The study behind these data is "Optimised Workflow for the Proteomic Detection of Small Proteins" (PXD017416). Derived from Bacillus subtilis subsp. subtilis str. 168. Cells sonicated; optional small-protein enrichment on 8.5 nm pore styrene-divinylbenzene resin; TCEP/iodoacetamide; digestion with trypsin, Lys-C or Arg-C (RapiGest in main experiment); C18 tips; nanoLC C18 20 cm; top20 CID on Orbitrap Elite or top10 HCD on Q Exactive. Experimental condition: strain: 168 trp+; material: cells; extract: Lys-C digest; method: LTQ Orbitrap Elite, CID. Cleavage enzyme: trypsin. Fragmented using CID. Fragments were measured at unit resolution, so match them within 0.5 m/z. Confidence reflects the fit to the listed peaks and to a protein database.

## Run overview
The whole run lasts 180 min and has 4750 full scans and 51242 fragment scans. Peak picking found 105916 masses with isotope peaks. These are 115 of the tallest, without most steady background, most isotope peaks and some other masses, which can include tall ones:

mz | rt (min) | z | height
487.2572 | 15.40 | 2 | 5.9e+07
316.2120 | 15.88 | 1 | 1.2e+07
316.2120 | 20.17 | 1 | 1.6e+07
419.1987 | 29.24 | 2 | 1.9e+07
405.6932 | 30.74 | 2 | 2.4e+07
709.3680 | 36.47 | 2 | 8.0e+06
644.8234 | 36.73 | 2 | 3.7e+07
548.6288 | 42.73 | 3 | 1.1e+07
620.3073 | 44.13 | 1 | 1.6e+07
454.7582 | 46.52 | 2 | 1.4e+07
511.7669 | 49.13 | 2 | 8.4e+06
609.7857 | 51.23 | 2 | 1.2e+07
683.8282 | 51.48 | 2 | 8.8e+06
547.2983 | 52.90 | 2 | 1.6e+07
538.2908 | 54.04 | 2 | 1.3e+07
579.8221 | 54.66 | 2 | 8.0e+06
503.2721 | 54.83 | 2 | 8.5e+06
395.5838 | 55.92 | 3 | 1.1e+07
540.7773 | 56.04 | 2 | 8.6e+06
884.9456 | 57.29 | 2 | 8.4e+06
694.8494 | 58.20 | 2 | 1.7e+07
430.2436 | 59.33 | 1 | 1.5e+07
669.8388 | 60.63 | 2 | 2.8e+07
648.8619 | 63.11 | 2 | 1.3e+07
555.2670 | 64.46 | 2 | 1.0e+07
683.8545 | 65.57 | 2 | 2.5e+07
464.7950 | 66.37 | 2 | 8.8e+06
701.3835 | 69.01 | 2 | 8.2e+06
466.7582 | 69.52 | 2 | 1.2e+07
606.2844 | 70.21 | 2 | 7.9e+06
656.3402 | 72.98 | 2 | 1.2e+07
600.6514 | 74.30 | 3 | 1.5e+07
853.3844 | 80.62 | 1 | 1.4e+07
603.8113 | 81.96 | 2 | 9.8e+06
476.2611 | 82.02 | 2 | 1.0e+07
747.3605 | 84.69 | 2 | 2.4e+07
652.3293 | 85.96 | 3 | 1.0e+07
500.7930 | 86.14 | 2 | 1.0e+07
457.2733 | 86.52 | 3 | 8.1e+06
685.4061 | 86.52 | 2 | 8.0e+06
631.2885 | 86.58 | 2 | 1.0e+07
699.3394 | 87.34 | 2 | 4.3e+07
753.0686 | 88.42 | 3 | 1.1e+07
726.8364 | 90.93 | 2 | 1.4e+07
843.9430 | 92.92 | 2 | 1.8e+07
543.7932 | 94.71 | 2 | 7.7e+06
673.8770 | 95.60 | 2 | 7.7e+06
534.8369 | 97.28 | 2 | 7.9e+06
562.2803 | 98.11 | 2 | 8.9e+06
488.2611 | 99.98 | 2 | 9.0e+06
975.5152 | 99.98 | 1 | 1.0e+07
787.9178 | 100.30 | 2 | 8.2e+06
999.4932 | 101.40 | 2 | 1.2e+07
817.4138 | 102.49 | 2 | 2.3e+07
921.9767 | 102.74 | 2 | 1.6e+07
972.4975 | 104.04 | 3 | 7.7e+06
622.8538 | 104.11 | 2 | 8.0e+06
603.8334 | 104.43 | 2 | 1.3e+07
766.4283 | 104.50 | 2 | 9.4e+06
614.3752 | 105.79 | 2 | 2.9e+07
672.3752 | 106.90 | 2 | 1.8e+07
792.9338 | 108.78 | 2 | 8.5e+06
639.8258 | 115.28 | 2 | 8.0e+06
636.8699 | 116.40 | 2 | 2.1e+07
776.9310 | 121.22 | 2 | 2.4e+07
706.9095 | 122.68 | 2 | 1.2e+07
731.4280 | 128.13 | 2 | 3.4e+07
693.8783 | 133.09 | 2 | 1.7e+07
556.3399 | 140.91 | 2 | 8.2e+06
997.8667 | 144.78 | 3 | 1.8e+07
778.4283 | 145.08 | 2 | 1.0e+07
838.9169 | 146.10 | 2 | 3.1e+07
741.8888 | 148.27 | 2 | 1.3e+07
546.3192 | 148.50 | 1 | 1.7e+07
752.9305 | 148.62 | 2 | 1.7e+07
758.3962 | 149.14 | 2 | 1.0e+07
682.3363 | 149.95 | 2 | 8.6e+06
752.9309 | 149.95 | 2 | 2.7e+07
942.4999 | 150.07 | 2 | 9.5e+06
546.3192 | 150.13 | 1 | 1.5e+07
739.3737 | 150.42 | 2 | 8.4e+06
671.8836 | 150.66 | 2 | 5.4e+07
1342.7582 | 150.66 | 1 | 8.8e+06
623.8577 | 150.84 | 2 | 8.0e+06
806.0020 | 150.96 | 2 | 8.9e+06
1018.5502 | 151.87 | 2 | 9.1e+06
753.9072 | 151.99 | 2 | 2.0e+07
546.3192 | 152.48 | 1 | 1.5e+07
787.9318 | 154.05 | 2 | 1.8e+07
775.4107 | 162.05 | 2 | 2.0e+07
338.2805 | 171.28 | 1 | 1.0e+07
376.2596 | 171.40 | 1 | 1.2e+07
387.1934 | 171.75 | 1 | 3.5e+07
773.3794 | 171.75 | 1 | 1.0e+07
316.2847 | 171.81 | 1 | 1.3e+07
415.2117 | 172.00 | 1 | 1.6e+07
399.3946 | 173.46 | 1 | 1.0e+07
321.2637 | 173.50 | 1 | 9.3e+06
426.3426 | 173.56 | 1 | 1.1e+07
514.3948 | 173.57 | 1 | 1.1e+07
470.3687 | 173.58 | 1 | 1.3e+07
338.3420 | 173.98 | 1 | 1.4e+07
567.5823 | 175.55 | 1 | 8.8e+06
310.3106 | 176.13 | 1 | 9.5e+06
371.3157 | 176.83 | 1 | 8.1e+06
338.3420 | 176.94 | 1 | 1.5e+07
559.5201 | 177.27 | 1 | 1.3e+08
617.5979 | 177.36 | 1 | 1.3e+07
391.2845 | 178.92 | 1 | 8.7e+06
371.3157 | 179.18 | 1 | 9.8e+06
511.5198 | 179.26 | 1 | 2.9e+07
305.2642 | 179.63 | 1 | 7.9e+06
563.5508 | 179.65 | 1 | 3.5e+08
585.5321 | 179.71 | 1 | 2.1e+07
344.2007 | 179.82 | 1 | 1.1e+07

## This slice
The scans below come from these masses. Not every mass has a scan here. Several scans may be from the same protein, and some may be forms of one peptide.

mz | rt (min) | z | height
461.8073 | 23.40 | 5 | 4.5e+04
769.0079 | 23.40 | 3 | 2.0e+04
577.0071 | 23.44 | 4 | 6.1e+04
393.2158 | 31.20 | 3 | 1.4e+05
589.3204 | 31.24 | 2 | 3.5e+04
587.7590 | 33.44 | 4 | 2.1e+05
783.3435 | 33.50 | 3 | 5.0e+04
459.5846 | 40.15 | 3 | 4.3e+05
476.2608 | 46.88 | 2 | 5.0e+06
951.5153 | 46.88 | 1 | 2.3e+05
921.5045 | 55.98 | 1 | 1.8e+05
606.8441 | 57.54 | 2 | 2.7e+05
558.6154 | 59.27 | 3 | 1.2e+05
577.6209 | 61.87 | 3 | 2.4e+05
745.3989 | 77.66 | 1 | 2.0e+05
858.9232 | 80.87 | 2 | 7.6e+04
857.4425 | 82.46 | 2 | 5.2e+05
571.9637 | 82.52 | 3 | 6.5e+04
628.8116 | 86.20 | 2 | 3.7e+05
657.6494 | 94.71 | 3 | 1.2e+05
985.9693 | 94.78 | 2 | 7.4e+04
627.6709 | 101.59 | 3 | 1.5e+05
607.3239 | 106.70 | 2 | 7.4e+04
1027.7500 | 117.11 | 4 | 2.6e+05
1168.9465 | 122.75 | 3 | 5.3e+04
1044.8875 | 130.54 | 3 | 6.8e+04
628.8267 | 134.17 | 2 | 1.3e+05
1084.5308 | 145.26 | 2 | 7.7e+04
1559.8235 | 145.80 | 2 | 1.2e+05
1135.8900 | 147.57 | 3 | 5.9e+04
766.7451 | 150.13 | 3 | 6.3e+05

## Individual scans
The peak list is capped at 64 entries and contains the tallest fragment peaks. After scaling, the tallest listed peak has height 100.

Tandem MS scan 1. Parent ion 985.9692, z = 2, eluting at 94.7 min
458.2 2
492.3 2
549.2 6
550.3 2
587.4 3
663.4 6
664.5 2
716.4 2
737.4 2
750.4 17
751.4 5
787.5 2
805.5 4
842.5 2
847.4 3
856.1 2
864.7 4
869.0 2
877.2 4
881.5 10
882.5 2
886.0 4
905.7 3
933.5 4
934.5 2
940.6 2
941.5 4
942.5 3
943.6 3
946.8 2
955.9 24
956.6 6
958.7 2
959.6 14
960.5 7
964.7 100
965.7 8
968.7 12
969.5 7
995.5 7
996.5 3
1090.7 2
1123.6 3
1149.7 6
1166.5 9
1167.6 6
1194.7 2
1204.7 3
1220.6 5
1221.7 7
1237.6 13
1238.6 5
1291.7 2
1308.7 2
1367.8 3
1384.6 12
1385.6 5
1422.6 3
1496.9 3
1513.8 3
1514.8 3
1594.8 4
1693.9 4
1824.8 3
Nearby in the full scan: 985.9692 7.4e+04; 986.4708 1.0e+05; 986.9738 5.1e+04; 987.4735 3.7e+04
What it could be:
- VTSGLEFAK(carb)NMSNGDVMK (confidence 90%)
Source protein: Peptidyl-prolyl cis-trans isomerase B (ppiB, P35137)
Assignments: {"492.3": "y4", "549.2": "y5", "663.4": "y6", "750.4": "y7", "881.5": "y8", "995.5": "y9", "1166.5": "y10", "1237.6": "y11", "1384.6": "y12", "1513.8": "y13", "886.0": "y16^2", "587.4": "b6", "805.5": "b8", "1090.7": "b10", "1221.7": "b11", "1308.7": "b12", "1422.6": "b13", "1594.8": "b15", "1693.9": "b16", "1824.8": "b17", "1220.6": "y11-NH3", "716.4": "b7-H2O", "787.5": "b8-H2O", "958.7": "b9-H2O", "959.6": "b9-NH3", "1204.7": "b11-NH3", "1291.7": "b12-NH3", "550.3": "y5 13C", "664.5": "y6 13C", "751.4": "y7 13C", "882.5": "y8 13C", "960.5": "b9-NH3 13C", "996.5": "y9 13C", "1167.6": "y10 13C", "1238.6": "y11 13C", "1385.6": "y12 13C", "1514.8": "y13 13C"}

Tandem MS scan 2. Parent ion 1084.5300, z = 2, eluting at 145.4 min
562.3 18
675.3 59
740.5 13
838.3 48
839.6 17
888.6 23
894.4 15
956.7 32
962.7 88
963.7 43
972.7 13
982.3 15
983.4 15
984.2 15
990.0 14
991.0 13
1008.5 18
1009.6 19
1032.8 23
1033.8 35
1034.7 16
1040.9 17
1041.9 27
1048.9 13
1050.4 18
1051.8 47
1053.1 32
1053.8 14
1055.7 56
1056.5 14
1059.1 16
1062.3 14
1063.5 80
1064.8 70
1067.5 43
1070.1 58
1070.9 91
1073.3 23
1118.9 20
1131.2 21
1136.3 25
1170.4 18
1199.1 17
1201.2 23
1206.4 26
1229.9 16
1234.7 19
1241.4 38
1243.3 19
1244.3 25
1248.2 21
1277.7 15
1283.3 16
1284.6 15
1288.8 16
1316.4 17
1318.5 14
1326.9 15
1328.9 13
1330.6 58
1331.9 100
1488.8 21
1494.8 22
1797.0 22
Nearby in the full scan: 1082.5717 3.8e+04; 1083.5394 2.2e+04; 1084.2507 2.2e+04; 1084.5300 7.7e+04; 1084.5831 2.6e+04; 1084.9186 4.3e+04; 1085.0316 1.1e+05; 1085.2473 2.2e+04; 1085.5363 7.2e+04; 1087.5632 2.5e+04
What it could be:
- (carb)-IEFELYPEAAPGTVANFEK (confidence 35%)
Source protein: Peptidyl-prolyl cis-trans isomerase B (ppiB, P35137), if the peptide is right
Assignments: {"962.7": "y9", "1033.8": "y10", "1330.6": "y13", "562.3": "b4", "675.3": "b5", "838.3": "b6", "1206.4": "b10", "963.7": "y9 13C", "1034.7": "y10 13C"}

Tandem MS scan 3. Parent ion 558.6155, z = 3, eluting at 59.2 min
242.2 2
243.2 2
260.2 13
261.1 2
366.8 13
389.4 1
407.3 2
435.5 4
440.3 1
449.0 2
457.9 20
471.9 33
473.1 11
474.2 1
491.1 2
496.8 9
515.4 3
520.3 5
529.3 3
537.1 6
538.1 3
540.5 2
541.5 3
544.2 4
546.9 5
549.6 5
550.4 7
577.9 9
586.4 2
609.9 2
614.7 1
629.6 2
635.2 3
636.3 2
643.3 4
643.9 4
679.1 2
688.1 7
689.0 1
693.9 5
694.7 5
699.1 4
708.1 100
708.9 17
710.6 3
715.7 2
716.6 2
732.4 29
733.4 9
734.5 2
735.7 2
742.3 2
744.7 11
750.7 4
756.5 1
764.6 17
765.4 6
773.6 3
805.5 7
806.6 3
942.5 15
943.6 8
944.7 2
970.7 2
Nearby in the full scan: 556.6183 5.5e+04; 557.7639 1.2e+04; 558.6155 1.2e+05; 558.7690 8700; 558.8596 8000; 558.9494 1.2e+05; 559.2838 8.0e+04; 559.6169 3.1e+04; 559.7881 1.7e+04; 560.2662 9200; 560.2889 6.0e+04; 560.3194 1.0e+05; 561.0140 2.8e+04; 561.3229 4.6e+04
What it could be:
- GELTRTFHPDMEIK (confidence 99%)
Source protein: Large ribosomal subunit protein uL6 (rplF, P46898)
Assignments: {"260.2": "y2", "732.4": "y6", "366.8": "y6^2", "435.5": "y7^2", "688.1": "y11^2", "744.7": "y12^2", "496.8": "y12^3", "805.5": "b7", "942.5": "b8", "471.9": "b8^2", "577.9": "b10^2", "643.3": "b11^2", "708.1": "b12^2", "764.6": "b13^2", "733.4": "y6 13C", "806.6": "b7 13C", "943.6": "b8 13C"}

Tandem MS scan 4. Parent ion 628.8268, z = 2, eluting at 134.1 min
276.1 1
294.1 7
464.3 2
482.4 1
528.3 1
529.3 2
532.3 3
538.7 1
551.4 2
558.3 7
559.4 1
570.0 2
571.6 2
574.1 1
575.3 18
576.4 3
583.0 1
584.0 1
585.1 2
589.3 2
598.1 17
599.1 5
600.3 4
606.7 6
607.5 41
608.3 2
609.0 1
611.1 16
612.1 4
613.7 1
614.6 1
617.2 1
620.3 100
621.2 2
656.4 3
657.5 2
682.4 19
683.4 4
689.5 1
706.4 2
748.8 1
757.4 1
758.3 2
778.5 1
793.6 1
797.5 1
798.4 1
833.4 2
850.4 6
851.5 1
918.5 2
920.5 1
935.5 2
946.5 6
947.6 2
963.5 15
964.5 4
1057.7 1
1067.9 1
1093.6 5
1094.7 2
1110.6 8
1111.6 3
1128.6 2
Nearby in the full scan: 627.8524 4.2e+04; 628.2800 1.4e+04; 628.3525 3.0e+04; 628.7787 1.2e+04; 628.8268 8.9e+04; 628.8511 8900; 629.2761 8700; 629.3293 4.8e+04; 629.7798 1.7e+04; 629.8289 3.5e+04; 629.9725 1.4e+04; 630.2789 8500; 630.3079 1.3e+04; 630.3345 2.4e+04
What it could be:
- (carb)-RLFDMSGLFK (confidence 85%)
Source protein: Anti-sigma F factor antagonist (spoIIAA, P10727)
Assignments: {"294.1": "y2", "464.3": "y4", "682.4": "y6", "529.3": "y9^2", "575.3": "b4", "850.4": "b7", "963.5": "b8", "1110.6": "b9", "558.3": "b4-NH3", "946.5": "b8-NH3", "1093.6": "b9-NH3", "559.4": "b4-NH3 13C", "576.4": "b4 13C", "683.4": "y6 13C", "851.5": "b7 13C", "947.6": "b8-NH3 13C", "964.5": "b8 13C", "1094.7": "b9-NH3 13C", "1111.6": "b9 13C"}

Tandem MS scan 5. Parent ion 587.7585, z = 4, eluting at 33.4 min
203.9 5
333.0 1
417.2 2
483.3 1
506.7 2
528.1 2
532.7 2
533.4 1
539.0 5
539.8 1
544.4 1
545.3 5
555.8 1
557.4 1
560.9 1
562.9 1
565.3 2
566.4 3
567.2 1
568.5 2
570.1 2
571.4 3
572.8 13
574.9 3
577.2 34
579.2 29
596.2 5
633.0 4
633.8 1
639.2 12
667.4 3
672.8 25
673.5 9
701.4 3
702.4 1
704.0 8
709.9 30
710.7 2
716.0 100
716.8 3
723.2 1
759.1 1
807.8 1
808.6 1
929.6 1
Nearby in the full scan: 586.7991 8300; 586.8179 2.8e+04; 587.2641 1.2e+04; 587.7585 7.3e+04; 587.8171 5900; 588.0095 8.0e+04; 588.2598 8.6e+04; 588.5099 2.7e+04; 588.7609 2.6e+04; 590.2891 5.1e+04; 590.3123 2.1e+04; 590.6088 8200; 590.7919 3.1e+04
What it could be:
- (carb)-C(cam)ETEGNPHTHEAGALSMAHAGK (confidence 85%)
Source protein: Peptidyl-prolyl cis-trans isomerase B (ppiB, P35137)
Assignments: {"701.4": "y7", "539.0": "y16^3", "577.2": "y17^3", "639.2": "y19^3", "672.8": "y20^3", "704.0": "b12^2", "579.2": "b16^3", "572.8": "b16-H2O^3", "716.0": "y21^3 or b20^3", "702.4": "y7 13C"}

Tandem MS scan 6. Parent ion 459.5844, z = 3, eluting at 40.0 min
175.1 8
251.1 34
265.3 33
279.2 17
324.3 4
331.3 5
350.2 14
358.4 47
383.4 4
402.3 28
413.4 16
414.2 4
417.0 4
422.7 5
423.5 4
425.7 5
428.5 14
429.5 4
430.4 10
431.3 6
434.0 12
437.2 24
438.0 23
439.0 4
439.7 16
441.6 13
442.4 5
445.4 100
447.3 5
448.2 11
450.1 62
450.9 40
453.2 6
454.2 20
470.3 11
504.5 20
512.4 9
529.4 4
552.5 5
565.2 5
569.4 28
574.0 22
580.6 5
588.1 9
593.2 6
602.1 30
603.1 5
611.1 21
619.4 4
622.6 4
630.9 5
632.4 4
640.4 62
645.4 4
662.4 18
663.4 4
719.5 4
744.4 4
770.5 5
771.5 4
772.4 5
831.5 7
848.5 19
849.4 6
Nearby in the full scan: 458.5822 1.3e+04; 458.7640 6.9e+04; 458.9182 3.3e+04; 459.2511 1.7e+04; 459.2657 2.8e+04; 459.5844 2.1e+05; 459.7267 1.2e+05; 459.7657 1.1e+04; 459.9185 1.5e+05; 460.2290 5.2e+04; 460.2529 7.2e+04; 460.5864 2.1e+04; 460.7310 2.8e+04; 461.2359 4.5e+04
What it could be:
- (carb)-GIRYEGEVVRR (confidence 70%)
Source protein: Large ribosomal subunit protein uL6 (rplF, P46898), if the peptide is right
Assignments: {"175.1": "y1", "331.3": "y2", "430.4": "y3", "529.4": "y4", "265.3": "y4^2", "358.4": "y6^2", "422.7": "y7^2", "504.5": "y8^2", "662.4": "b5", "719.5": "b6", "848.5": "b7", "602.1": "b10^2", "413.4": "y3-NH3", "512.4": "y4-NH3", "414.2": "y3-NH3 13C", "663.4": "b5 13C", "849.4": "b7 13C"}

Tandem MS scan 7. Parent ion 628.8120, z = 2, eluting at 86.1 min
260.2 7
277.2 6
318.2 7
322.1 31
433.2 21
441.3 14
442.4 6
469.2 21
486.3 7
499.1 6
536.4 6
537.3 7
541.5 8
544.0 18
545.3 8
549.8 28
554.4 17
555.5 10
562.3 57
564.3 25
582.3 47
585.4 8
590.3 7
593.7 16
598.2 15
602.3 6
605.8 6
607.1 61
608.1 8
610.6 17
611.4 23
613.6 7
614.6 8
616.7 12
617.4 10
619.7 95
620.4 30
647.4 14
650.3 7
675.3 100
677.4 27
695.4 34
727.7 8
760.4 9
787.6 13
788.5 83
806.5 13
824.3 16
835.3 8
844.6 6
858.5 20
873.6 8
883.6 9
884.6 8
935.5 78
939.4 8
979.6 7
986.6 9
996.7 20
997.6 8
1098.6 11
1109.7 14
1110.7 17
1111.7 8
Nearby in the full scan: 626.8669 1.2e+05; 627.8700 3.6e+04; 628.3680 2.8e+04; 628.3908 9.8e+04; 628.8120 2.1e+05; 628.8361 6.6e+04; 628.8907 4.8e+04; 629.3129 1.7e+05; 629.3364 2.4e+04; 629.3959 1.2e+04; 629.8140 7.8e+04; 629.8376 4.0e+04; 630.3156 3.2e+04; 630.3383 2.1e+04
What it could be:
- TGYFLLEDGNK (confidence 99%)
Source protein: Peptidyl-prolyl cis-trans isomerase B (ppiB, P35137)
Assignments: {"318.2": "y3", "433.2": "y4", "562.3": "y5", "675.3": "y6", "788.5": "y7", "935.5": "y8", "1098.6": "y9", "549.8": "y9^2", "322.1": "b3", "469.2": "b4", "582.3": "b5", "695.4": "b6", "824.3": "b7", "939.4": "b8", "564.3": "b5-H2O", "677.4": "b6-H2O", "806.5": "b7-H2O", "441.3": "a4", "619.7": "precursor-H2O^2"}

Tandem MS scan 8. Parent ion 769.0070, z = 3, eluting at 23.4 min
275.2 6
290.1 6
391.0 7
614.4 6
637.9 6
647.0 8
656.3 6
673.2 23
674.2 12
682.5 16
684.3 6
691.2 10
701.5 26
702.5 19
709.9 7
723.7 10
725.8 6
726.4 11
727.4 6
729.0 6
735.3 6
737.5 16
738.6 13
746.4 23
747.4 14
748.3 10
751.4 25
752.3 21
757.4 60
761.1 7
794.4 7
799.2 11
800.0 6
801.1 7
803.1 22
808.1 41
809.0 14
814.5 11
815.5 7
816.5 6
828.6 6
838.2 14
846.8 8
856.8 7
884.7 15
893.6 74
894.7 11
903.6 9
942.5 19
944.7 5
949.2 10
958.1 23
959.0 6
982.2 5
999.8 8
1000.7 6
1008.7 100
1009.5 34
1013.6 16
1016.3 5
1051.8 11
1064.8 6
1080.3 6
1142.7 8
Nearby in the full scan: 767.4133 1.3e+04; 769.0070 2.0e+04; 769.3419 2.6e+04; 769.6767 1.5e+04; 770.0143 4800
What it could be:
- C(cam)ETEGNPHTHEAGALSMAHAGK (confidence 99%)
Source protein: Peptidyl-prolyl cis-trans isomerase B (ppiB, P35137)
Assignments: {"275.2": "y3", "614.4": "y6", "814.5": "y8", "942.5": "y10", "1013.6": "y11", "1142.7": "y12", "808.1": "y16^2", "893.6": "y18^2", "958.1": "y19^2", "1008.7": "y20^2", "290.1": "b2", "391.0": "b3", "647.0": "b11^2", "682.5": "b12^2", "746.4": "b14^2", "803.1": "b15^2", "1051.8": "b20^2", "1080.3": "b21^2", "684.3": "y7-NH3", "884.7": "y18-H2O^2", "737.5": "b14-H2O^2", "691.2": "b6 or y14^2", "701.5": "y7 or b20^3", "815.5": "y8 13C"}

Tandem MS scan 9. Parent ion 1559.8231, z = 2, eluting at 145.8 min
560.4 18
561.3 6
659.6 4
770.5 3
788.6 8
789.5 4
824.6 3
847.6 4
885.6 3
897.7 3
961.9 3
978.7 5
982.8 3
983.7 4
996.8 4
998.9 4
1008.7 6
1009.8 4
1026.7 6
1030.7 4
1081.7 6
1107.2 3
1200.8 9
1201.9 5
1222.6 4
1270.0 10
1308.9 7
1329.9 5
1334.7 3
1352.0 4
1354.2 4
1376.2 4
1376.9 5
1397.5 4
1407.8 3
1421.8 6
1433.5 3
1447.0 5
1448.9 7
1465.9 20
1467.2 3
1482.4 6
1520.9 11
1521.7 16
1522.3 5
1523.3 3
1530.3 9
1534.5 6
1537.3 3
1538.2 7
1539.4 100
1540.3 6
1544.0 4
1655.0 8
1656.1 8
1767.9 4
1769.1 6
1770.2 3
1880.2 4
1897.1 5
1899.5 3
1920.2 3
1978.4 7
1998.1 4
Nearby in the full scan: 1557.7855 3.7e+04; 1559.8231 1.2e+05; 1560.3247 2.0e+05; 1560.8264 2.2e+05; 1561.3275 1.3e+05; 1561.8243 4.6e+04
What it could be:
- (carb)-LVLNVGYSHPVEIVPEEGIEIEVPSQTK (confidence 35%)
Source protein: Large ribosomal subunit protein uL6 (rplF, P46898), if the peptide is right
Assignments: {"560.4": "y5", "659.6": "y6", "788.6": "y7", "1030.7": "y9", "1200.8": "y11", "1329.9": "y12", "1655.0": "y15", "1897.1": "y17", "1026.7": "b9", "1222.6": "b11", "770.5": "y7-H2O", "1008.7": "b9-H2O", "1447.0": "b13-H2O", "561.3": "y5 13C", "789.5": "y7 13C", "1201.9": "y11 13C", "1656.1": "y15 13C"}

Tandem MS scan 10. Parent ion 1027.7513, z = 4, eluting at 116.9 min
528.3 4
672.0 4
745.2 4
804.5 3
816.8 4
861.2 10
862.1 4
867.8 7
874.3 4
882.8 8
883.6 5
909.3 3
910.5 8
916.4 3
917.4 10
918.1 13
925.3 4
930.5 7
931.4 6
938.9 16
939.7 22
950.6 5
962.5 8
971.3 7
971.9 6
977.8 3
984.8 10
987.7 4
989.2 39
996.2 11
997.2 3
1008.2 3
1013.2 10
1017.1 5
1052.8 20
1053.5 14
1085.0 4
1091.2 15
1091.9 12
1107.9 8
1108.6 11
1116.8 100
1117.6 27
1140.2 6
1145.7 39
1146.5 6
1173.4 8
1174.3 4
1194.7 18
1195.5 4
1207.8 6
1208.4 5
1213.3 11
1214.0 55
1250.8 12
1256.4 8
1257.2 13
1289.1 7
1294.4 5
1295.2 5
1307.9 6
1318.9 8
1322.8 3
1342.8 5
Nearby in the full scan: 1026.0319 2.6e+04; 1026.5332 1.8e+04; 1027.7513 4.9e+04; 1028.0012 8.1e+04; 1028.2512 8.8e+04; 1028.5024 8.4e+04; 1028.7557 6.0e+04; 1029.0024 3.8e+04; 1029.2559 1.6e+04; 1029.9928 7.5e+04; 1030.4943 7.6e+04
What it could be: unknown

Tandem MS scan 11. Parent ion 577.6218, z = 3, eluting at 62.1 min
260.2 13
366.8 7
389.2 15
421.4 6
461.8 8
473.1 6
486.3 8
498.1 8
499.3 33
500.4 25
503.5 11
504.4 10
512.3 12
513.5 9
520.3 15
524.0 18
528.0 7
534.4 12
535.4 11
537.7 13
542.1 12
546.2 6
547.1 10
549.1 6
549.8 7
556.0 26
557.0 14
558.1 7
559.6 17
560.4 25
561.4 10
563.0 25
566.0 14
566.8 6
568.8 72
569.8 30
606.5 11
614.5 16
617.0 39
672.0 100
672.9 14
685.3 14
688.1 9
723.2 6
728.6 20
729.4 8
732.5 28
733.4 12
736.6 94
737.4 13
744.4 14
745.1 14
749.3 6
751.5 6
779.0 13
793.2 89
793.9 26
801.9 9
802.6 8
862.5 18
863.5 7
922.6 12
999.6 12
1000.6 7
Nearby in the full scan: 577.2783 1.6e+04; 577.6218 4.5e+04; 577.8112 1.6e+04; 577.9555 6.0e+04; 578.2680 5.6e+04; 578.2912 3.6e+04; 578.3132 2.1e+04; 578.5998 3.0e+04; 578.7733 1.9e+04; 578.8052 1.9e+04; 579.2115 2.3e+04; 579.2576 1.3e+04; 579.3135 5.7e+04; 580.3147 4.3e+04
Compared with scan 3, this peptide measures about 57.02 Da heavier. Recurring here: that scan's y2, y6, y6^2, y11^2 and y12^2. Moved by the same mass, divided by the ion's charge: scan 3's b7 to 862.5, b8 to 999.6, b10^2 to 606.5, b11^2 to 672.0, b12^2 to 736.6.
What it could be:
- (cam)-GELTRTFHPDMEIK (confidence 75%)
Source protein: Large ribosomal subunit protein uL6 (rplF, P46898), if the peptide is right
Assignments: {"260.2": "y2", "389.2": "y3", "520.3": "y4", "732.5": "y6", "366.8": "y6^2", "559.6": "y9^2", "688.1": "y11^2", "744.4": "y12^2", "614.5": "b5", "862.5": "b7", "999.6": "b8", "549.1": "b9^2", "606.5": "b10^2", "672.0": "b11^2", "736.6": "b12^2", "793.2": "b13^2", "733.4": "y6 13C", "863.5": "b7 13C", "1000.6": "b8 13C"}

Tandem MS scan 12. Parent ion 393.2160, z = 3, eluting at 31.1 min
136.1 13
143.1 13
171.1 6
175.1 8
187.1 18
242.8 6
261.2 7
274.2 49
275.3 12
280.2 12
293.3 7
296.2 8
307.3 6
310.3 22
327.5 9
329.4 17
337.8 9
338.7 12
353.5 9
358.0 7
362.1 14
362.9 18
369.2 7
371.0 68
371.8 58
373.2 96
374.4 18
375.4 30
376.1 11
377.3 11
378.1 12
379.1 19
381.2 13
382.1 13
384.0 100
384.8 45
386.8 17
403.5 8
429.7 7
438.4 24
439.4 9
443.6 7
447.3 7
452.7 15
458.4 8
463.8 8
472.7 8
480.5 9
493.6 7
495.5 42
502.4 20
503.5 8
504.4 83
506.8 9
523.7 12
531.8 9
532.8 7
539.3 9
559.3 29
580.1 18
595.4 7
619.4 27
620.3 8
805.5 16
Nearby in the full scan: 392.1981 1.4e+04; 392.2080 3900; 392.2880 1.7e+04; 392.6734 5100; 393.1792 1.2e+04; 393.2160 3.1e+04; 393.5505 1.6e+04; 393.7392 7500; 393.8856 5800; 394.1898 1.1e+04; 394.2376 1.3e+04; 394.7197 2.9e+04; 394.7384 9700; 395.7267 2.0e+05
What it could be:
- GIRYEGEVVR (confidence 99%)
Source protein: Large ribosomal subunit protein uL6 (rplF, P46898)
Assignments: {"175.1": "y1", "274.2": "y2", "373.2": "y3", "559.3": "y5", "280.2": "y5^2", "504.4": "y8^2", "171.1": "b2", "619.4": "b5", "338.7": "b6^2", "805.5": "b7", "452.7": "b8^2", "495.5": "y8-H2O^2", "143.1": "a2", "310.3": "b5^2 or b3-NH3", "502.4": "y4 or b9^2", "136.1": "imm Y", "620.3": "b5 13C"}

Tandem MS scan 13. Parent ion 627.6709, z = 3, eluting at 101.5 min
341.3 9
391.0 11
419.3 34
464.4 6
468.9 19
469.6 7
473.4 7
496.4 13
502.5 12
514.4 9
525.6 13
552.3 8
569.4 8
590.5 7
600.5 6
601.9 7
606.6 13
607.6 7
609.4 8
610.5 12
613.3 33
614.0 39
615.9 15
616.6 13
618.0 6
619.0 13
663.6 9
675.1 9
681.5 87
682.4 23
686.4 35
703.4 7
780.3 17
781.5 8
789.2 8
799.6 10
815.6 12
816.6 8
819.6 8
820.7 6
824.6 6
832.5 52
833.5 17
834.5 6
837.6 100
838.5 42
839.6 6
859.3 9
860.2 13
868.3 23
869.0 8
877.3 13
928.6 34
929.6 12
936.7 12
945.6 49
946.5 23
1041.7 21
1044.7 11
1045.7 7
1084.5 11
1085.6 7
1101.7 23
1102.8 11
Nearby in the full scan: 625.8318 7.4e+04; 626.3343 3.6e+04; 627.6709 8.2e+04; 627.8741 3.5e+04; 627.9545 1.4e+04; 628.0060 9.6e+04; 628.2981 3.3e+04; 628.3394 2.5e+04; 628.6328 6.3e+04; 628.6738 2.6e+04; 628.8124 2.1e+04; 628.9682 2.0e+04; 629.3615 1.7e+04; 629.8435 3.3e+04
What it could be:
- (carb)-GFERGLELVGVGYRASK (confidence 60%)
Source protein: Large ribosomal subunit protein uL6 (rplF, P46898), if the peptide is right
Assignments: {"681.5": "y6", "341.3": "y6^2", "391.0": "y7^2", "837.6": "y8", "419.3": "y8^2", "936.7": "y9", "468.9": "y9^2", "525.6": "y10^2", "675.1": "y13^2", "502.5": "y14^3", "703.4": "b6", "832.5": "b7", "945.6": "b8", "473.4": "b8^2", "1044.7": "b9", "1101.7": "b10", "789.2": "b14^2", "824.6": "b15^2", "868.3": "b16^2", "819.6": "y8-H2O", "686.4": "b6-NH3", "464.4": "b8-H2O^2", "859.3": "b16-H2O^2", "682.4": "y6 13C", "833.5": "b7 13C", "838.5": "y8 13C", "946.5": "b8 13C", "1045.7": "b9 13C", "1102.8": "b10 13C"}

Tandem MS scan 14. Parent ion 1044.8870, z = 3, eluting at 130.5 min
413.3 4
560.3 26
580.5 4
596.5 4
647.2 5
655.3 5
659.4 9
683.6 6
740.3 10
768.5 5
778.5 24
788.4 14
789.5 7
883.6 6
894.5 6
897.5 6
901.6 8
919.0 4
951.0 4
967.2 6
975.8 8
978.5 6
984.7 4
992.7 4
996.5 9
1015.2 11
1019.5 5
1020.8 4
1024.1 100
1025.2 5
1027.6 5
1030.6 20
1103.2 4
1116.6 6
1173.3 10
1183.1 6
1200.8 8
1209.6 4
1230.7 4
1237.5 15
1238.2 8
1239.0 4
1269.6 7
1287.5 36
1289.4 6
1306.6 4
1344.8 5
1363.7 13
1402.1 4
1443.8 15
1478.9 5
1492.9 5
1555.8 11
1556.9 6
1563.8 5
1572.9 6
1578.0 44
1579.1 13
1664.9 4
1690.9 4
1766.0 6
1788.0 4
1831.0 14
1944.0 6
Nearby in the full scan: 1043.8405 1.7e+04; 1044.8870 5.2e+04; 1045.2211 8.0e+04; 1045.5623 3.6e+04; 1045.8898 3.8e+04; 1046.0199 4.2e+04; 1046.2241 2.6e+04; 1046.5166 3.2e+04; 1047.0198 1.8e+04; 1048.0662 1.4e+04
What it could be:
- (cam)-LVLNVGYSHPVEIVPEEGIEIEVPSQTK (confidence 25%)
Source protein: Large ribosomal subunit protein uL6 (rplF, P46898), if the peptide is right
Assignments: {"560.3": "y5", "659.4": "y6", "788.4": "y7", "901.6": "y8", "1030.6": "y9", "1200.8": "y11", "1555.8": "y14", "778.5": "y14^2", "596.5": "b5", "683.6": "b12^2", "1478.9": "b13", "740.3": "b13^2", "1578.0": "b14", "967.2": "b17^2", "1116.6": "b20^2", "1173.3": "b21^2", "1237.5": "b22^2", "1287.5": "b23^2", "883.6": "y8-H2O", "1556.9": "y14 13C", "1579.1": "b14 13C"}

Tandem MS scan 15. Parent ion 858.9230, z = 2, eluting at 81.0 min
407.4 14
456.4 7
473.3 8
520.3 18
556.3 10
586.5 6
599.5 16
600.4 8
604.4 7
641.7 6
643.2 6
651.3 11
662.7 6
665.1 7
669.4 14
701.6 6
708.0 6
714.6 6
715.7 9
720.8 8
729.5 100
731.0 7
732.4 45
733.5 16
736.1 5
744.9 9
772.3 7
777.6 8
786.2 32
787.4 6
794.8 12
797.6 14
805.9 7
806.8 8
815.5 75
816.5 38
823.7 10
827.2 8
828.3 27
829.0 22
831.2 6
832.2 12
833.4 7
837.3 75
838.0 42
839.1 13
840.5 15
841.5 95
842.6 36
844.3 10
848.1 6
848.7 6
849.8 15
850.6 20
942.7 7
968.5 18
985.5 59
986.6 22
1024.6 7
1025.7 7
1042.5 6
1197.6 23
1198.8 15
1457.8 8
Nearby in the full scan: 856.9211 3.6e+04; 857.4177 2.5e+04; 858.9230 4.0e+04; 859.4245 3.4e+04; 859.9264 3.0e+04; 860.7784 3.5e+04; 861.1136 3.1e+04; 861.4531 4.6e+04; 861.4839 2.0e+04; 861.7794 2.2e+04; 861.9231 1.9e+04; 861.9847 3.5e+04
Compared with scan 3, the neutral mass is about 43.01 Da heavier. Shared peaks include that scan's y6 and y12^2. Shifted by that mass, divided by the ion's charge: that scan's b7 to 848.7, b8 to 985.5, b10^2 to 599.5, b12^2 to 729.5, b13^2 to 786.2.
What it could be:
- (carb)-GELTRTFHPDMEIK (confidence 60%)
Source protein: Large ribosomal subunit protein uL6 (rplF, P46898), if the peptide is right
Assignments: {"520.3": "y4", "732.4": "y6", "744.9": "y12^2", "701.6": "b6", "848.7": "b7", "985.5": "b8", "1197.6": "b10", "599.5": "b10^2", "1457.8": "b12", "729.5": "b12^2", "786.2": "b13^2", "968.5": "b8-NH3", "849.8": "precursor-H2O^2", "733.5": "y6 13C", "986.6": "b8 13C", "1198.8": "b10 13C"}

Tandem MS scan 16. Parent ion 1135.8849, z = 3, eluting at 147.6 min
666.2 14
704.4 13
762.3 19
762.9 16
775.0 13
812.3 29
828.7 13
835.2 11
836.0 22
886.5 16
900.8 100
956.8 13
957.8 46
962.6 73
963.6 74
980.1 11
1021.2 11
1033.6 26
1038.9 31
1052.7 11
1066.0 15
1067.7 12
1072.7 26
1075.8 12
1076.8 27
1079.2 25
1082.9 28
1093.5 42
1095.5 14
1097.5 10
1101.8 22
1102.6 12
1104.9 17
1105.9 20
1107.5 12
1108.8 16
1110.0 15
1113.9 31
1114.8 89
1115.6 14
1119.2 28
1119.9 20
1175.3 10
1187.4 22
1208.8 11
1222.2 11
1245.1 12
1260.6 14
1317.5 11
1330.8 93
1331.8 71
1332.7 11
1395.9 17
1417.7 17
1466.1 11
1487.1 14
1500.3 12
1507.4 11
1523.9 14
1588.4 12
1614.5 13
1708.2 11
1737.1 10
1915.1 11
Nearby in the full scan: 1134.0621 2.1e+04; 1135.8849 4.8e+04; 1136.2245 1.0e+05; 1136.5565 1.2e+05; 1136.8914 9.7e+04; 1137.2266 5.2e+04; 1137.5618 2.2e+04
What it could be: no confident match

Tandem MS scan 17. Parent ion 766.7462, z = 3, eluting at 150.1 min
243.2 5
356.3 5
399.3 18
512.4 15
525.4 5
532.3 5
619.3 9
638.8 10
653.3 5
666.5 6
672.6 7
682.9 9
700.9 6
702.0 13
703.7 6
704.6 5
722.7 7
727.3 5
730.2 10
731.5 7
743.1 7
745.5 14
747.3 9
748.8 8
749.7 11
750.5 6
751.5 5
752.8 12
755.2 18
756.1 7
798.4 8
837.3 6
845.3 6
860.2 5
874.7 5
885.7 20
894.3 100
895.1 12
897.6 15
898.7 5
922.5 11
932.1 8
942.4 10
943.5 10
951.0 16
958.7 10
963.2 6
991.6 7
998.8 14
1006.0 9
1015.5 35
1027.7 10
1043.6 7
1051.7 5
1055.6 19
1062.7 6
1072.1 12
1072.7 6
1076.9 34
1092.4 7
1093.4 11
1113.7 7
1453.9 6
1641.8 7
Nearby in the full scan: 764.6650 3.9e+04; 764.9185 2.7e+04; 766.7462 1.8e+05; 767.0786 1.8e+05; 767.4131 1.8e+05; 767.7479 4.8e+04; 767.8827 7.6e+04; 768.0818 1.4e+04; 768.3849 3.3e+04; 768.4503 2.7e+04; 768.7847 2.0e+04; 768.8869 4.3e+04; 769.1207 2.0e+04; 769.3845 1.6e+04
What it could be:
- (carb)-LLEIPSDVTVTLNDNNTVAVK (confidence 40%)
Source protein: Large ribosomal subunit protein uL6 (rplF, P46898), if the peptide is right
Assignments: {"745.5": "y7", "845.3": "y16^2", "894.3": "y17^2", "951.0": "y18^2", "1015.5": "y19^2", "1072.1": "y20^2", "399.3": "b3", "512.4": "b4", "942.4": "b17^2", "991.6": "b18^2", "1076.9": "b20^2", "1006.0": "y19-H2O^2", "1062.7": "y20-H2O^2"}

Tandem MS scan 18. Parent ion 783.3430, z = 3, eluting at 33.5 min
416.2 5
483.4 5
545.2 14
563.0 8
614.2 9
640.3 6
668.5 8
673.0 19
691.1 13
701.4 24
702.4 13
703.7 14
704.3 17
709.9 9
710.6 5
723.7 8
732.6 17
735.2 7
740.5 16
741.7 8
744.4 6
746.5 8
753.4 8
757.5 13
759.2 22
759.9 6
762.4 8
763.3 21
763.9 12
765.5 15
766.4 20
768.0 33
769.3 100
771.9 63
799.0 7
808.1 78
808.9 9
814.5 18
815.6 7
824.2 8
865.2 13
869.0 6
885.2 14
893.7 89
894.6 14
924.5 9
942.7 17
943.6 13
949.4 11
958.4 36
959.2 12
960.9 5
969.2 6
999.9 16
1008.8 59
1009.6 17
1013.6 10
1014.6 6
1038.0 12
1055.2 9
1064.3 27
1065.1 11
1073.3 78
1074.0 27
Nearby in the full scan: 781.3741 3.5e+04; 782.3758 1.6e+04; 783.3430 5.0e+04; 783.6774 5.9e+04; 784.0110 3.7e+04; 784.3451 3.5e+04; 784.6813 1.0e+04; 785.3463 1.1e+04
Against scan 8, this peptide measures about 43.01 Da heavier. The peaks in common include that scan's y6, y8, y10, y11, y16^2, y18^2, y19^2 and y20^2. Shifted by that mass, divided by the ion's charge: scan 8's b11^2 to 668.5, b14^2 to 768.0.
What it could be:
- (carb)-C(cam)ETEGNPHTHEAGALSMAHAGK (confidence 75%)
Source protein: Peptidyl-prolyl cis-trans isomerase B (ppiB, P35137), if the peptide is right
Assignments: {"483.4": "y5", "614.2": "y6", "701.4": "y7", "814.5": "y8", "942.7": "y10", "1013.6": "y11", "640.3": "y13^2", "691.1": "y14^2", "808.1": "y16^2", "865.2": "y17^2", "893.7": "y18^2", "958.4": "y19^2", "1008.8": "y20^2", "673.0": "y20^3", "668.5": "b11^2", "732.6": "b13^2", "768.0": "b14^2", "969.2": "b18^2", "799.0": "y16-H2O^2", "545.2": "b4-H2O", "924.5": "y10-H2O or b17-H2O^2", "1073.3": "y21^2 or b20^2", "702.4": "y7 13C", "815.6": "y8 13C", "943.6": "y10 13C", "1014.6": "y11 13C"}

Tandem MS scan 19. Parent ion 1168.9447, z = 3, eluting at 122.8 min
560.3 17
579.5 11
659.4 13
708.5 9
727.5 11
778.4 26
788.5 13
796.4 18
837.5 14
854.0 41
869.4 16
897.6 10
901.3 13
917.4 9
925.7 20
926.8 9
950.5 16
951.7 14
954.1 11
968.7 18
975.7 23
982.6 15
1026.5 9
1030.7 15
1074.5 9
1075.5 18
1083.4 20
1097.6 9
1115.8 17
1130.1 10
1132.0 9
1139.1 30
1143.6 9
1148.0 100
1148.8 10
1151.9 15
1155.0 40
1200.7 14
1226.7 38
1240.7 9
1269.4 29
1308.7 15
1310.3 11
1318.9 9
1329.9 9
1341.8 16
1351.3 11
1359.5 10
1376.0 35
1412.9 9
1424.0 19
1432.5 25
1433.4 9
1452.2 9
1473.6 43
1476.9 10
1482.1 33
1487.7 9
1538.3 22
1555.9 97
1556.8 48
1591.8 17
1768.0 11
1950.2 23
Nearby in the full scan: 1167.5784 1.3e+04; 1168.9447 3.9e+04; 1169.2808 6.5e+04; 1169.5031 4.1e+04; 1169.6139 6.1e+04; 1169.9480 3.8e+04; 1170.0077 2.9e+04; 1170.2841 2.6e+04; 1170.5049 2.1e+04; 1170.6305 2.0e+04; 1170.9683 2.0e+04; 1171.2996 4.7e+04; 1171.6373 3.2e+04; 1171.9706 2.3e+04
What it could be:
- SGNK(carb)LVLNVGYSHPVEIVPEEGIEIEVPSQTK (confidence 70%)
- (carb)-SGNKLVLNVGYSHPVEIVPEEGIEIEVPSQTK (confidence 15%)
These differ only in where the modification sits.
Source protein: Large ribosomal subunit protein uL6 (rplF, P46898)
Assignments, taking the likeliest candidate: {"560.3": "y5", "659.4": "y6", "788.5": "y7", "1030.7": "y9", "1143.6": "y10", "1200.7": "y11", "1329.9": "y12", "1555.9": "y14", "778.4": "y14^2", "1768.0": "y16", "1115.8": "y20^2", "1240.7": "y22^2", "1269.4": "y23^2", "1318.9": "y24^2", "1376.0": "y25^2", "1432.5": "y26^2", "1482.1": "y27^2", "1538.3": "y28^2", "1083.4": "y29^3", "968.7": "b9", "1412.9": "b13", "1950.2": "b18", "975.7": "b18^2", "1359.5": "b25^2", "1424.0": "b26^2", "1473.6": "b27^2", "1591.8": "b15-NH3", "727.5": "a7", "1556.8": "y14 13C"}

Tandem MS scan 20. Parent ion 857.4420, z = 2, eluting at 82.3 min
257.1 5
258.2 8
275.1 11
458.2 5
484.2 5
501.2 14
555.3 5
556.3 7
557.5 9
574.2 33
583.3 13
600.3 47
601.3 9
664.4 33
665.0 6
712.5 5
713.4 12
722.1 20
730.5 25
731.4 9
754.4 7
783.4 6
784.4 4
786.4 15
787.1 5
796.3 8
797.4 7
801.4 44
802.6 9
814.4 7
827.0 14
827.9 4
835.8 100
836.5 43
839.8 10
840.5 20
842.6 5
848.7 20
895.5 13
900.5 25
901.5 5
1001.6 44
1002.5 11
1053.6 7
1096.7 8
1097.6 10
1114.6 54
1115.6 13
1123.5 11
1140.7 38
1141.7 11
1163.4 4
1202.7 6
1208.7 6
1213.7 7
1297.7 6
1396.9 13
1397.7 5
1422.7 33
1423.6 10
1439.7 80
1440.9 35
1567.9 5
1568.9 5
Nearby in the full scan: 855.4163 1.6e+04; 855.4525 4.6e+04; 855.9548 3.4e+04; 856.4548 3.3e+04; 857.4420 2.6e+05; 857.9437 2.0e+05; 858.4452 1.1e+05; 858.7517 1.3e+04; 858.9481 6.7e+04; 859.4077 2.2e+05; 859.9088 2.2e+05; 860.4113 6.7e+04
What it could be:
- (carb)-VEDNVLTVARPSDQK (confidence 90%)
Source protein: Large ribosomal subunit protein uL6 (rplF, P46898)
Assignments: {"275.1": "y2", "574.2": "y5", "730.5": "y6", "801.4": "y7", "900.5": "y8", "1001.6": "y9", "1114.6": "y10", "1213.7": "y11", "664.4": "y12^2", "722.1": "y13^2", "501.2": "b4", "600.3": "b5", "713.4": "b6", "814.4": "b7", "1140.7": "b10", "1439.7": "b13", "1567.9": "b14", "257.1": "y2-H2O", "258.2": "y2-NH3", "556.3": "y5-H2O", "712.5": "y6-H2O", "783.4": "y7-H2O", "1096.7": "y10-H2O", "1097.6": "y10-NH3", "484.2": "b4-NH3", "583.3": "b5-NH3", "796.3": "b7-H2O", "895.5": "b8-H2O", "1123.5": "b10-NH3", "1422.7": "b13-NH3", "786.4": "y14^2 or a7", "848.7": "precursor-H2O^2", "601.3": "b5 13C", "731.4": "y6 13C", "802.6": "y7 13C", "901.5": "y8 13C", "1002.5": "y9 13C", "1115.6": "y10 13C", "1141.7": "b10 13C", "1423.6": "b13-NH3 13C", "1440.9": "b13 13C", "1568.9": "b14 13C"}

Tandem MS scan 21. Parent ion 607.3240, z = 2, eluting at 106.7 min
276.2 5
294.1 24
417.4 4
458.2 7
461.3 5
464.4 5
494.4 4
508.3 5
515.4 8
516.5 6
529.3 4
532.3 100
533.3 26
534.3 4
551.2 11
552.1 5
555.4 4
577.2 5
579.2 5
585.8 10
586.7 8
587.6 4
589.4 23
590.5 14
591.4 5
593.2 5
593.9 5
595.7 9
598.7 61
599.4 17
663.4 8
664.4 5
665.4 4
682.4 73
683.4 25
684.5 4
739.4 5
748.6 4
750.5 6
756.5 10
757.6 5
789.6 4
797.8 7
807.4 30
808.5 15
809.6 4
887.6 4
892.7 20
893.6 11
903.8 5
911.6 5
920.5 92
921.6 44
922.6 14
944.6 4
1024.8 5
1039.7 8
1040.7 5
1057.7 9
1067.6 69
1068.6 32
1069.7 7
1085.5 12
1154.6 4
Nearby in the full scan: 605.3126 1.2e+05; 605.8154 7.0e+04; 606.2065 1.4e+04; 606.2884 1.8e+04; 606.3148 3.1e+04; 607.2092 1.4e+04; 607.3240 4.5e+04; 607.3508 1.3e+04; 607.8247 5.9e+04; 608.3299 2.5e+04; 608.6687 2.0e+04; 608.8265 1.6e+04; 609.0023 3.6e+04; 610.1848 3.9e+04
Relative to scan 4, the neutral mass is about 43.01 Da lighter. Shared peaks include that scan's y2, y4, y6 and y9^2. Moved by the same mass: scan 4's b4 to 532.3, b7 to 807.4, b8 to 920.5, b9 to 1067.6.
What it could be:
- RLFDMSGLFK (confidence 99%)
Source protein: Anti-sigma F factor antagonist (spoIIAA, P10727)
Assignments: {"294.1": "y2", "464.4": "y4", "682.4": "y6", "944.6": "y8", "1057.7": "y9", "529.3": "y9^2", "417.4": "b3", "532.3": "b4", "663.4": "b5", "750.5": "b6", "807.4": "b7", "920.5": "b8", "1067.6": "b9", "515.4": "b4-NH3", "598.7": "precursor-H2O^2", "683.4": "y6 13C", "808.5": "b7 13C", "921.6": "b8 13C", "1068.6": "b9 13C"}

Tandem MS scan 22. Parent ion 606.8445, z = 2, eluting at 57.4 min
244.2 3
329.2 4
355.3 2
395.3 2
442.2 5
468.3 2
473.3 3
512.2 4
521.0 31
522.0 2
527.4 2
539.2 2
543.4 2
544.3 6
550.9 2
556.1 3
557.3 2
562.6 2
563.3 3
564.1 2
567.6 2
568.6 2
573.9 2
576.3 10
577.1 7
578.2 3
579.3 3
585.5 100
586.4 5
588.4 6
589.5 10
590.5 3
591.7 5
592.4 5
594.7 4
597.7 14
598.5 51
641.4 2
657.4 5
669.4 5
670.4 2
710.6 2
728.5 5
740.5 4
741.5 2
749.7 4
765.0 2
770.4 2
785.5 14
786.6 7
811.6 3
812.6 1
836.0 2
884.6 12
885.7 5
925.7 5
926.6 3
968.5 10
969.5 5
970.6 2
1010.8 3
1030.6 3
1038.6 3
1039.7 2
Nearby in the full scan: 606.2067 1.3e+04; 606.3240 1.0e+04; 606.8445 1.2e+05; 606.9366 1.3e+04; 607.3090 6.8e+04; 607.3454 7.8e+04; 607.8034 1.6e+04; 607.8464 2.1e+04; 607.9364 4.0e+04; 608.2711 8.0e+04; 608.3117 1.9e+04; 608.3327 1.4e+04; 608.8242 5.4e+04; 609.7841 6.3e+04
What it could be:
- (carb)-ERVGAIAANIR (confidence 80%)
Source protein: Large ribosomal subunit protein uL6 (rplF, P46898), if the peptide is right
Assignments: {"473.3": "y4", "544.3": "y5", "657.4": "y6", "728.5": "y7", "785.5": "y8", "884.6": "y9", "521.0": "y10^2", "329.2": "b2", "669.4": "b6", "740.5": "b7", "925.7": "b9", "1038.6": "b10", "468.3": "b4-NH3", "641.4": "a6", "597.7": "precursor-H2O^2", "670.4": "b6 13C", "741.5": "b7 13C", "786.6": "y8 13C", "885.7": "y9 13C", "926.6": "b9 13C", "1039.7": "b10 13C"}

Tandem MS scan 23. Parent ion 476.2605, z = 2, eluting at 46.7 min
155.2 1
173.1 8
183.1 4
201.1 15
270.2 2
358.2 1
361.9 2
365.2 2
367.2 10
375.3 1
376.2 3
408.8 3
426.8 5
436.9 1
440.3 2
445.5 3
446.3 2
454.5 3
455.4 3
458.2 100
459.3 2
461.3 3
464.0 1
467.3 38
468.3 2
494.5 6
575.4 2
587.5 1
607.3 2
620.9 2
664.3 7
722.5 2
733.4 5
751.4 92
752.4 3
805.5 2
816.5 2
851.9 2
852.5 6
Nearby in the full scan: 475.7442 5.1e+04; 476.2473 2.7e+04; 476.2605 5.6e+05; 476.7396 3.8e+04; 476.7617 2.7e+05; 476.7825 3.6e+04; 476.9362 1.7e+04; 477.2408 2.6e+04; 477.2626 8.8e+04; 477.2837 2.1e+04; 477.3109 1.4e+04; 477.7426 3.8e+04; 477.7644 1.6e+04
Against scan 1, the neutral mass is about 1019.42 Da lighter. Recurring here: scan 1's b8. Moved by the same mass, divided by the ion's charge: scan 1's y13 to 494.5 (y4 here), y16^2 to 376.2 (y7^2 here).
What it could be:
- VTSGLEFAK (confidence 99%)
Source protein: Peptidyl-prolyl cis-trans isomerase B (ppiB, P35137)
Assignments: {"494.5": "y4", "607.3": "y5", "664.3": "y6", "751.4": "y7", "376.2": "y7^2", "852.5": "y8", "426.8": "y8^2", "201.1": "b2", "458.2": "b5", "805.5": "b8", "733.4": "y7-H2O", "367.2": "y7-H2O^2", "183.1": "b2-H2O", "270.2": "b3-H2O", "173.1": "a2", "467.3": "precursor-H2O^2", "459.3": "b5 13C", "752.4": "y7 13C"}

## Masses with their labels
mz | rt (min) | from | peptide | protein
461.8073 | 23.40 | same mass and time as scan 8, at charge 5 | C(cam)ETEGNPHTHEAGALSMAHAGK | ppiB
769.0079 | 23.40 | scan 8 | C(cam)ETEGNPHTHEAGALSMAHAGK | ppiB
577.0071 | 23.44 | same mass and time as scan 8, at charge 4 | C(cam)ETEGNPHTHEAGALSMAHAGK | ppiB
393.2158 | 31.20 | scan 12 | GIRYEGEVVR | rplF
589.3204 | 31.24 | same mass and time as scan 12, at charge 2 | GIRYEGEVVR | rplF
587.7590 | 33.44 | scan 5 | (carb)-C(cam)ETEGNPHTHEAGALSMAHAGK | ppiB
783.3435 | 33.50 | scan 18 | (carb)-C(cam)ETEGNPHTHEAGALSMAHAGK (uncertain) | ppiB, if the peptide is right
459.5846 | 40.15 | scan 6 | (carb)-GIRYEGEVVRR (uncertain) | rplF, if the peptide is right
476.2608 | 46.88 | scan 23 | VTSGLEFAK | ppiB
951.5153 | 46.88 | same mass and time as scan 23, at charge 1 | VTSGLEFAK | ppiB
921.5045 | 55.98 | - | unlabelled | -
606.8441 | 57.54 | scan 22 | (carb)-ERVGAIAANIR (uncertain) | rplF, if the peptide is right
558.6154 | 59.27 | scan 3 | GELTRTFHPDMEIK | rplF
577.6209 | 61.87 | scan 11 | (cam)-GELTRTFHPDMEIK (uncertain) | rplF, if the peptide is right
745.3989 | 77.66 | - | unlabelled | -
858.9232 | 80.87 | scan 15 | (carb)-GELTRTFHPDMEIK (uncertain) | rplF, if the peptide is right
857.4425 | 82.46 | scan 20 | (carb)-VEDNVLTVARPSDQK | rplF
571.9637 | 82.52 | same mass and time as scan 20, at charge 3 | (carb)-VEDNVLTVARPSDQK | rplF
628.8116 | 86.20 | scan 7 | TGYFLLEDGNK | ppiB
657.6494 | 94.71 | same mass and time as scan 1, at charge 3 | VTSGLEFAK(carb)NMSNGDVMK | ppiB
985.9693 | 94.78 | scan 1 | VTSGLEFAK(carb)NMSNGDVMK | ppiB
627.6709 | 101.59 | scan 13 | (carb)-GFERGLELVGVGYRASK (uncertain) | rplF, if the peptide is right
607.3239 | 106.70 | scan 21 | RLFDMSGLFK | spoIIAA
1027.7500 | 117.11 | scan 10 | unlabelled | -
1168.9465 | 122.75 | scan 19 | SGNK(carb)LVLNVGYSHPVEIVPEEGIEIEVPSQTK (site uncertain) | rplF
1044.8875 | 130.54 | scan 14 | (cam)-LVLNVGYSHPVEIVPEEGIEIEVPSQTK (only a guess) | rplF, if the peptide is right
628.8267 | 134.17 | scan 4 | (carb)-RLFDMSGLFK | spoIIAA
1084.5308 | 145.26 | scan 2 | (carb)-IEFELYPEAAPGTVANFEK (only a guess) | ppiB, if the peptide is right
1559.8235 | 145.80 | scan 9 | (carb)-LVLNVGYSHPVEIVPEEGIEIEVPSQTK (only a guess) | rplF, if the peptide is right
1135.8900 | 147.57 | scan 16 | unlabelled | -
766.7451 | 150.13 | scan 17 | (carb)-LLEIPSDVTVTLNDNNTVAVK (only a guess) | rplF, if the peptide is right

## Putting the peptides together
- Scans 1, 5, 7, 8 and 23: 4 peptides of Peptidyl-prolyl cis-trans isomerase B (ppiB, P35137). These scans cover residues 3-13, 72-93 and 120-137 of its 143 residues. Scans 2 and 18 may belong here too.
- Scans 3, 12, 19 and 20: 4 peptides of Large ribosomal subunit protein uL6 (rplF, P46898). These scans cover residues 32-60, 100-131 and 162-171 of its 179 residues. Scans 6, 9, 11, 13, 14, 15, 17 and 22 may belong here too.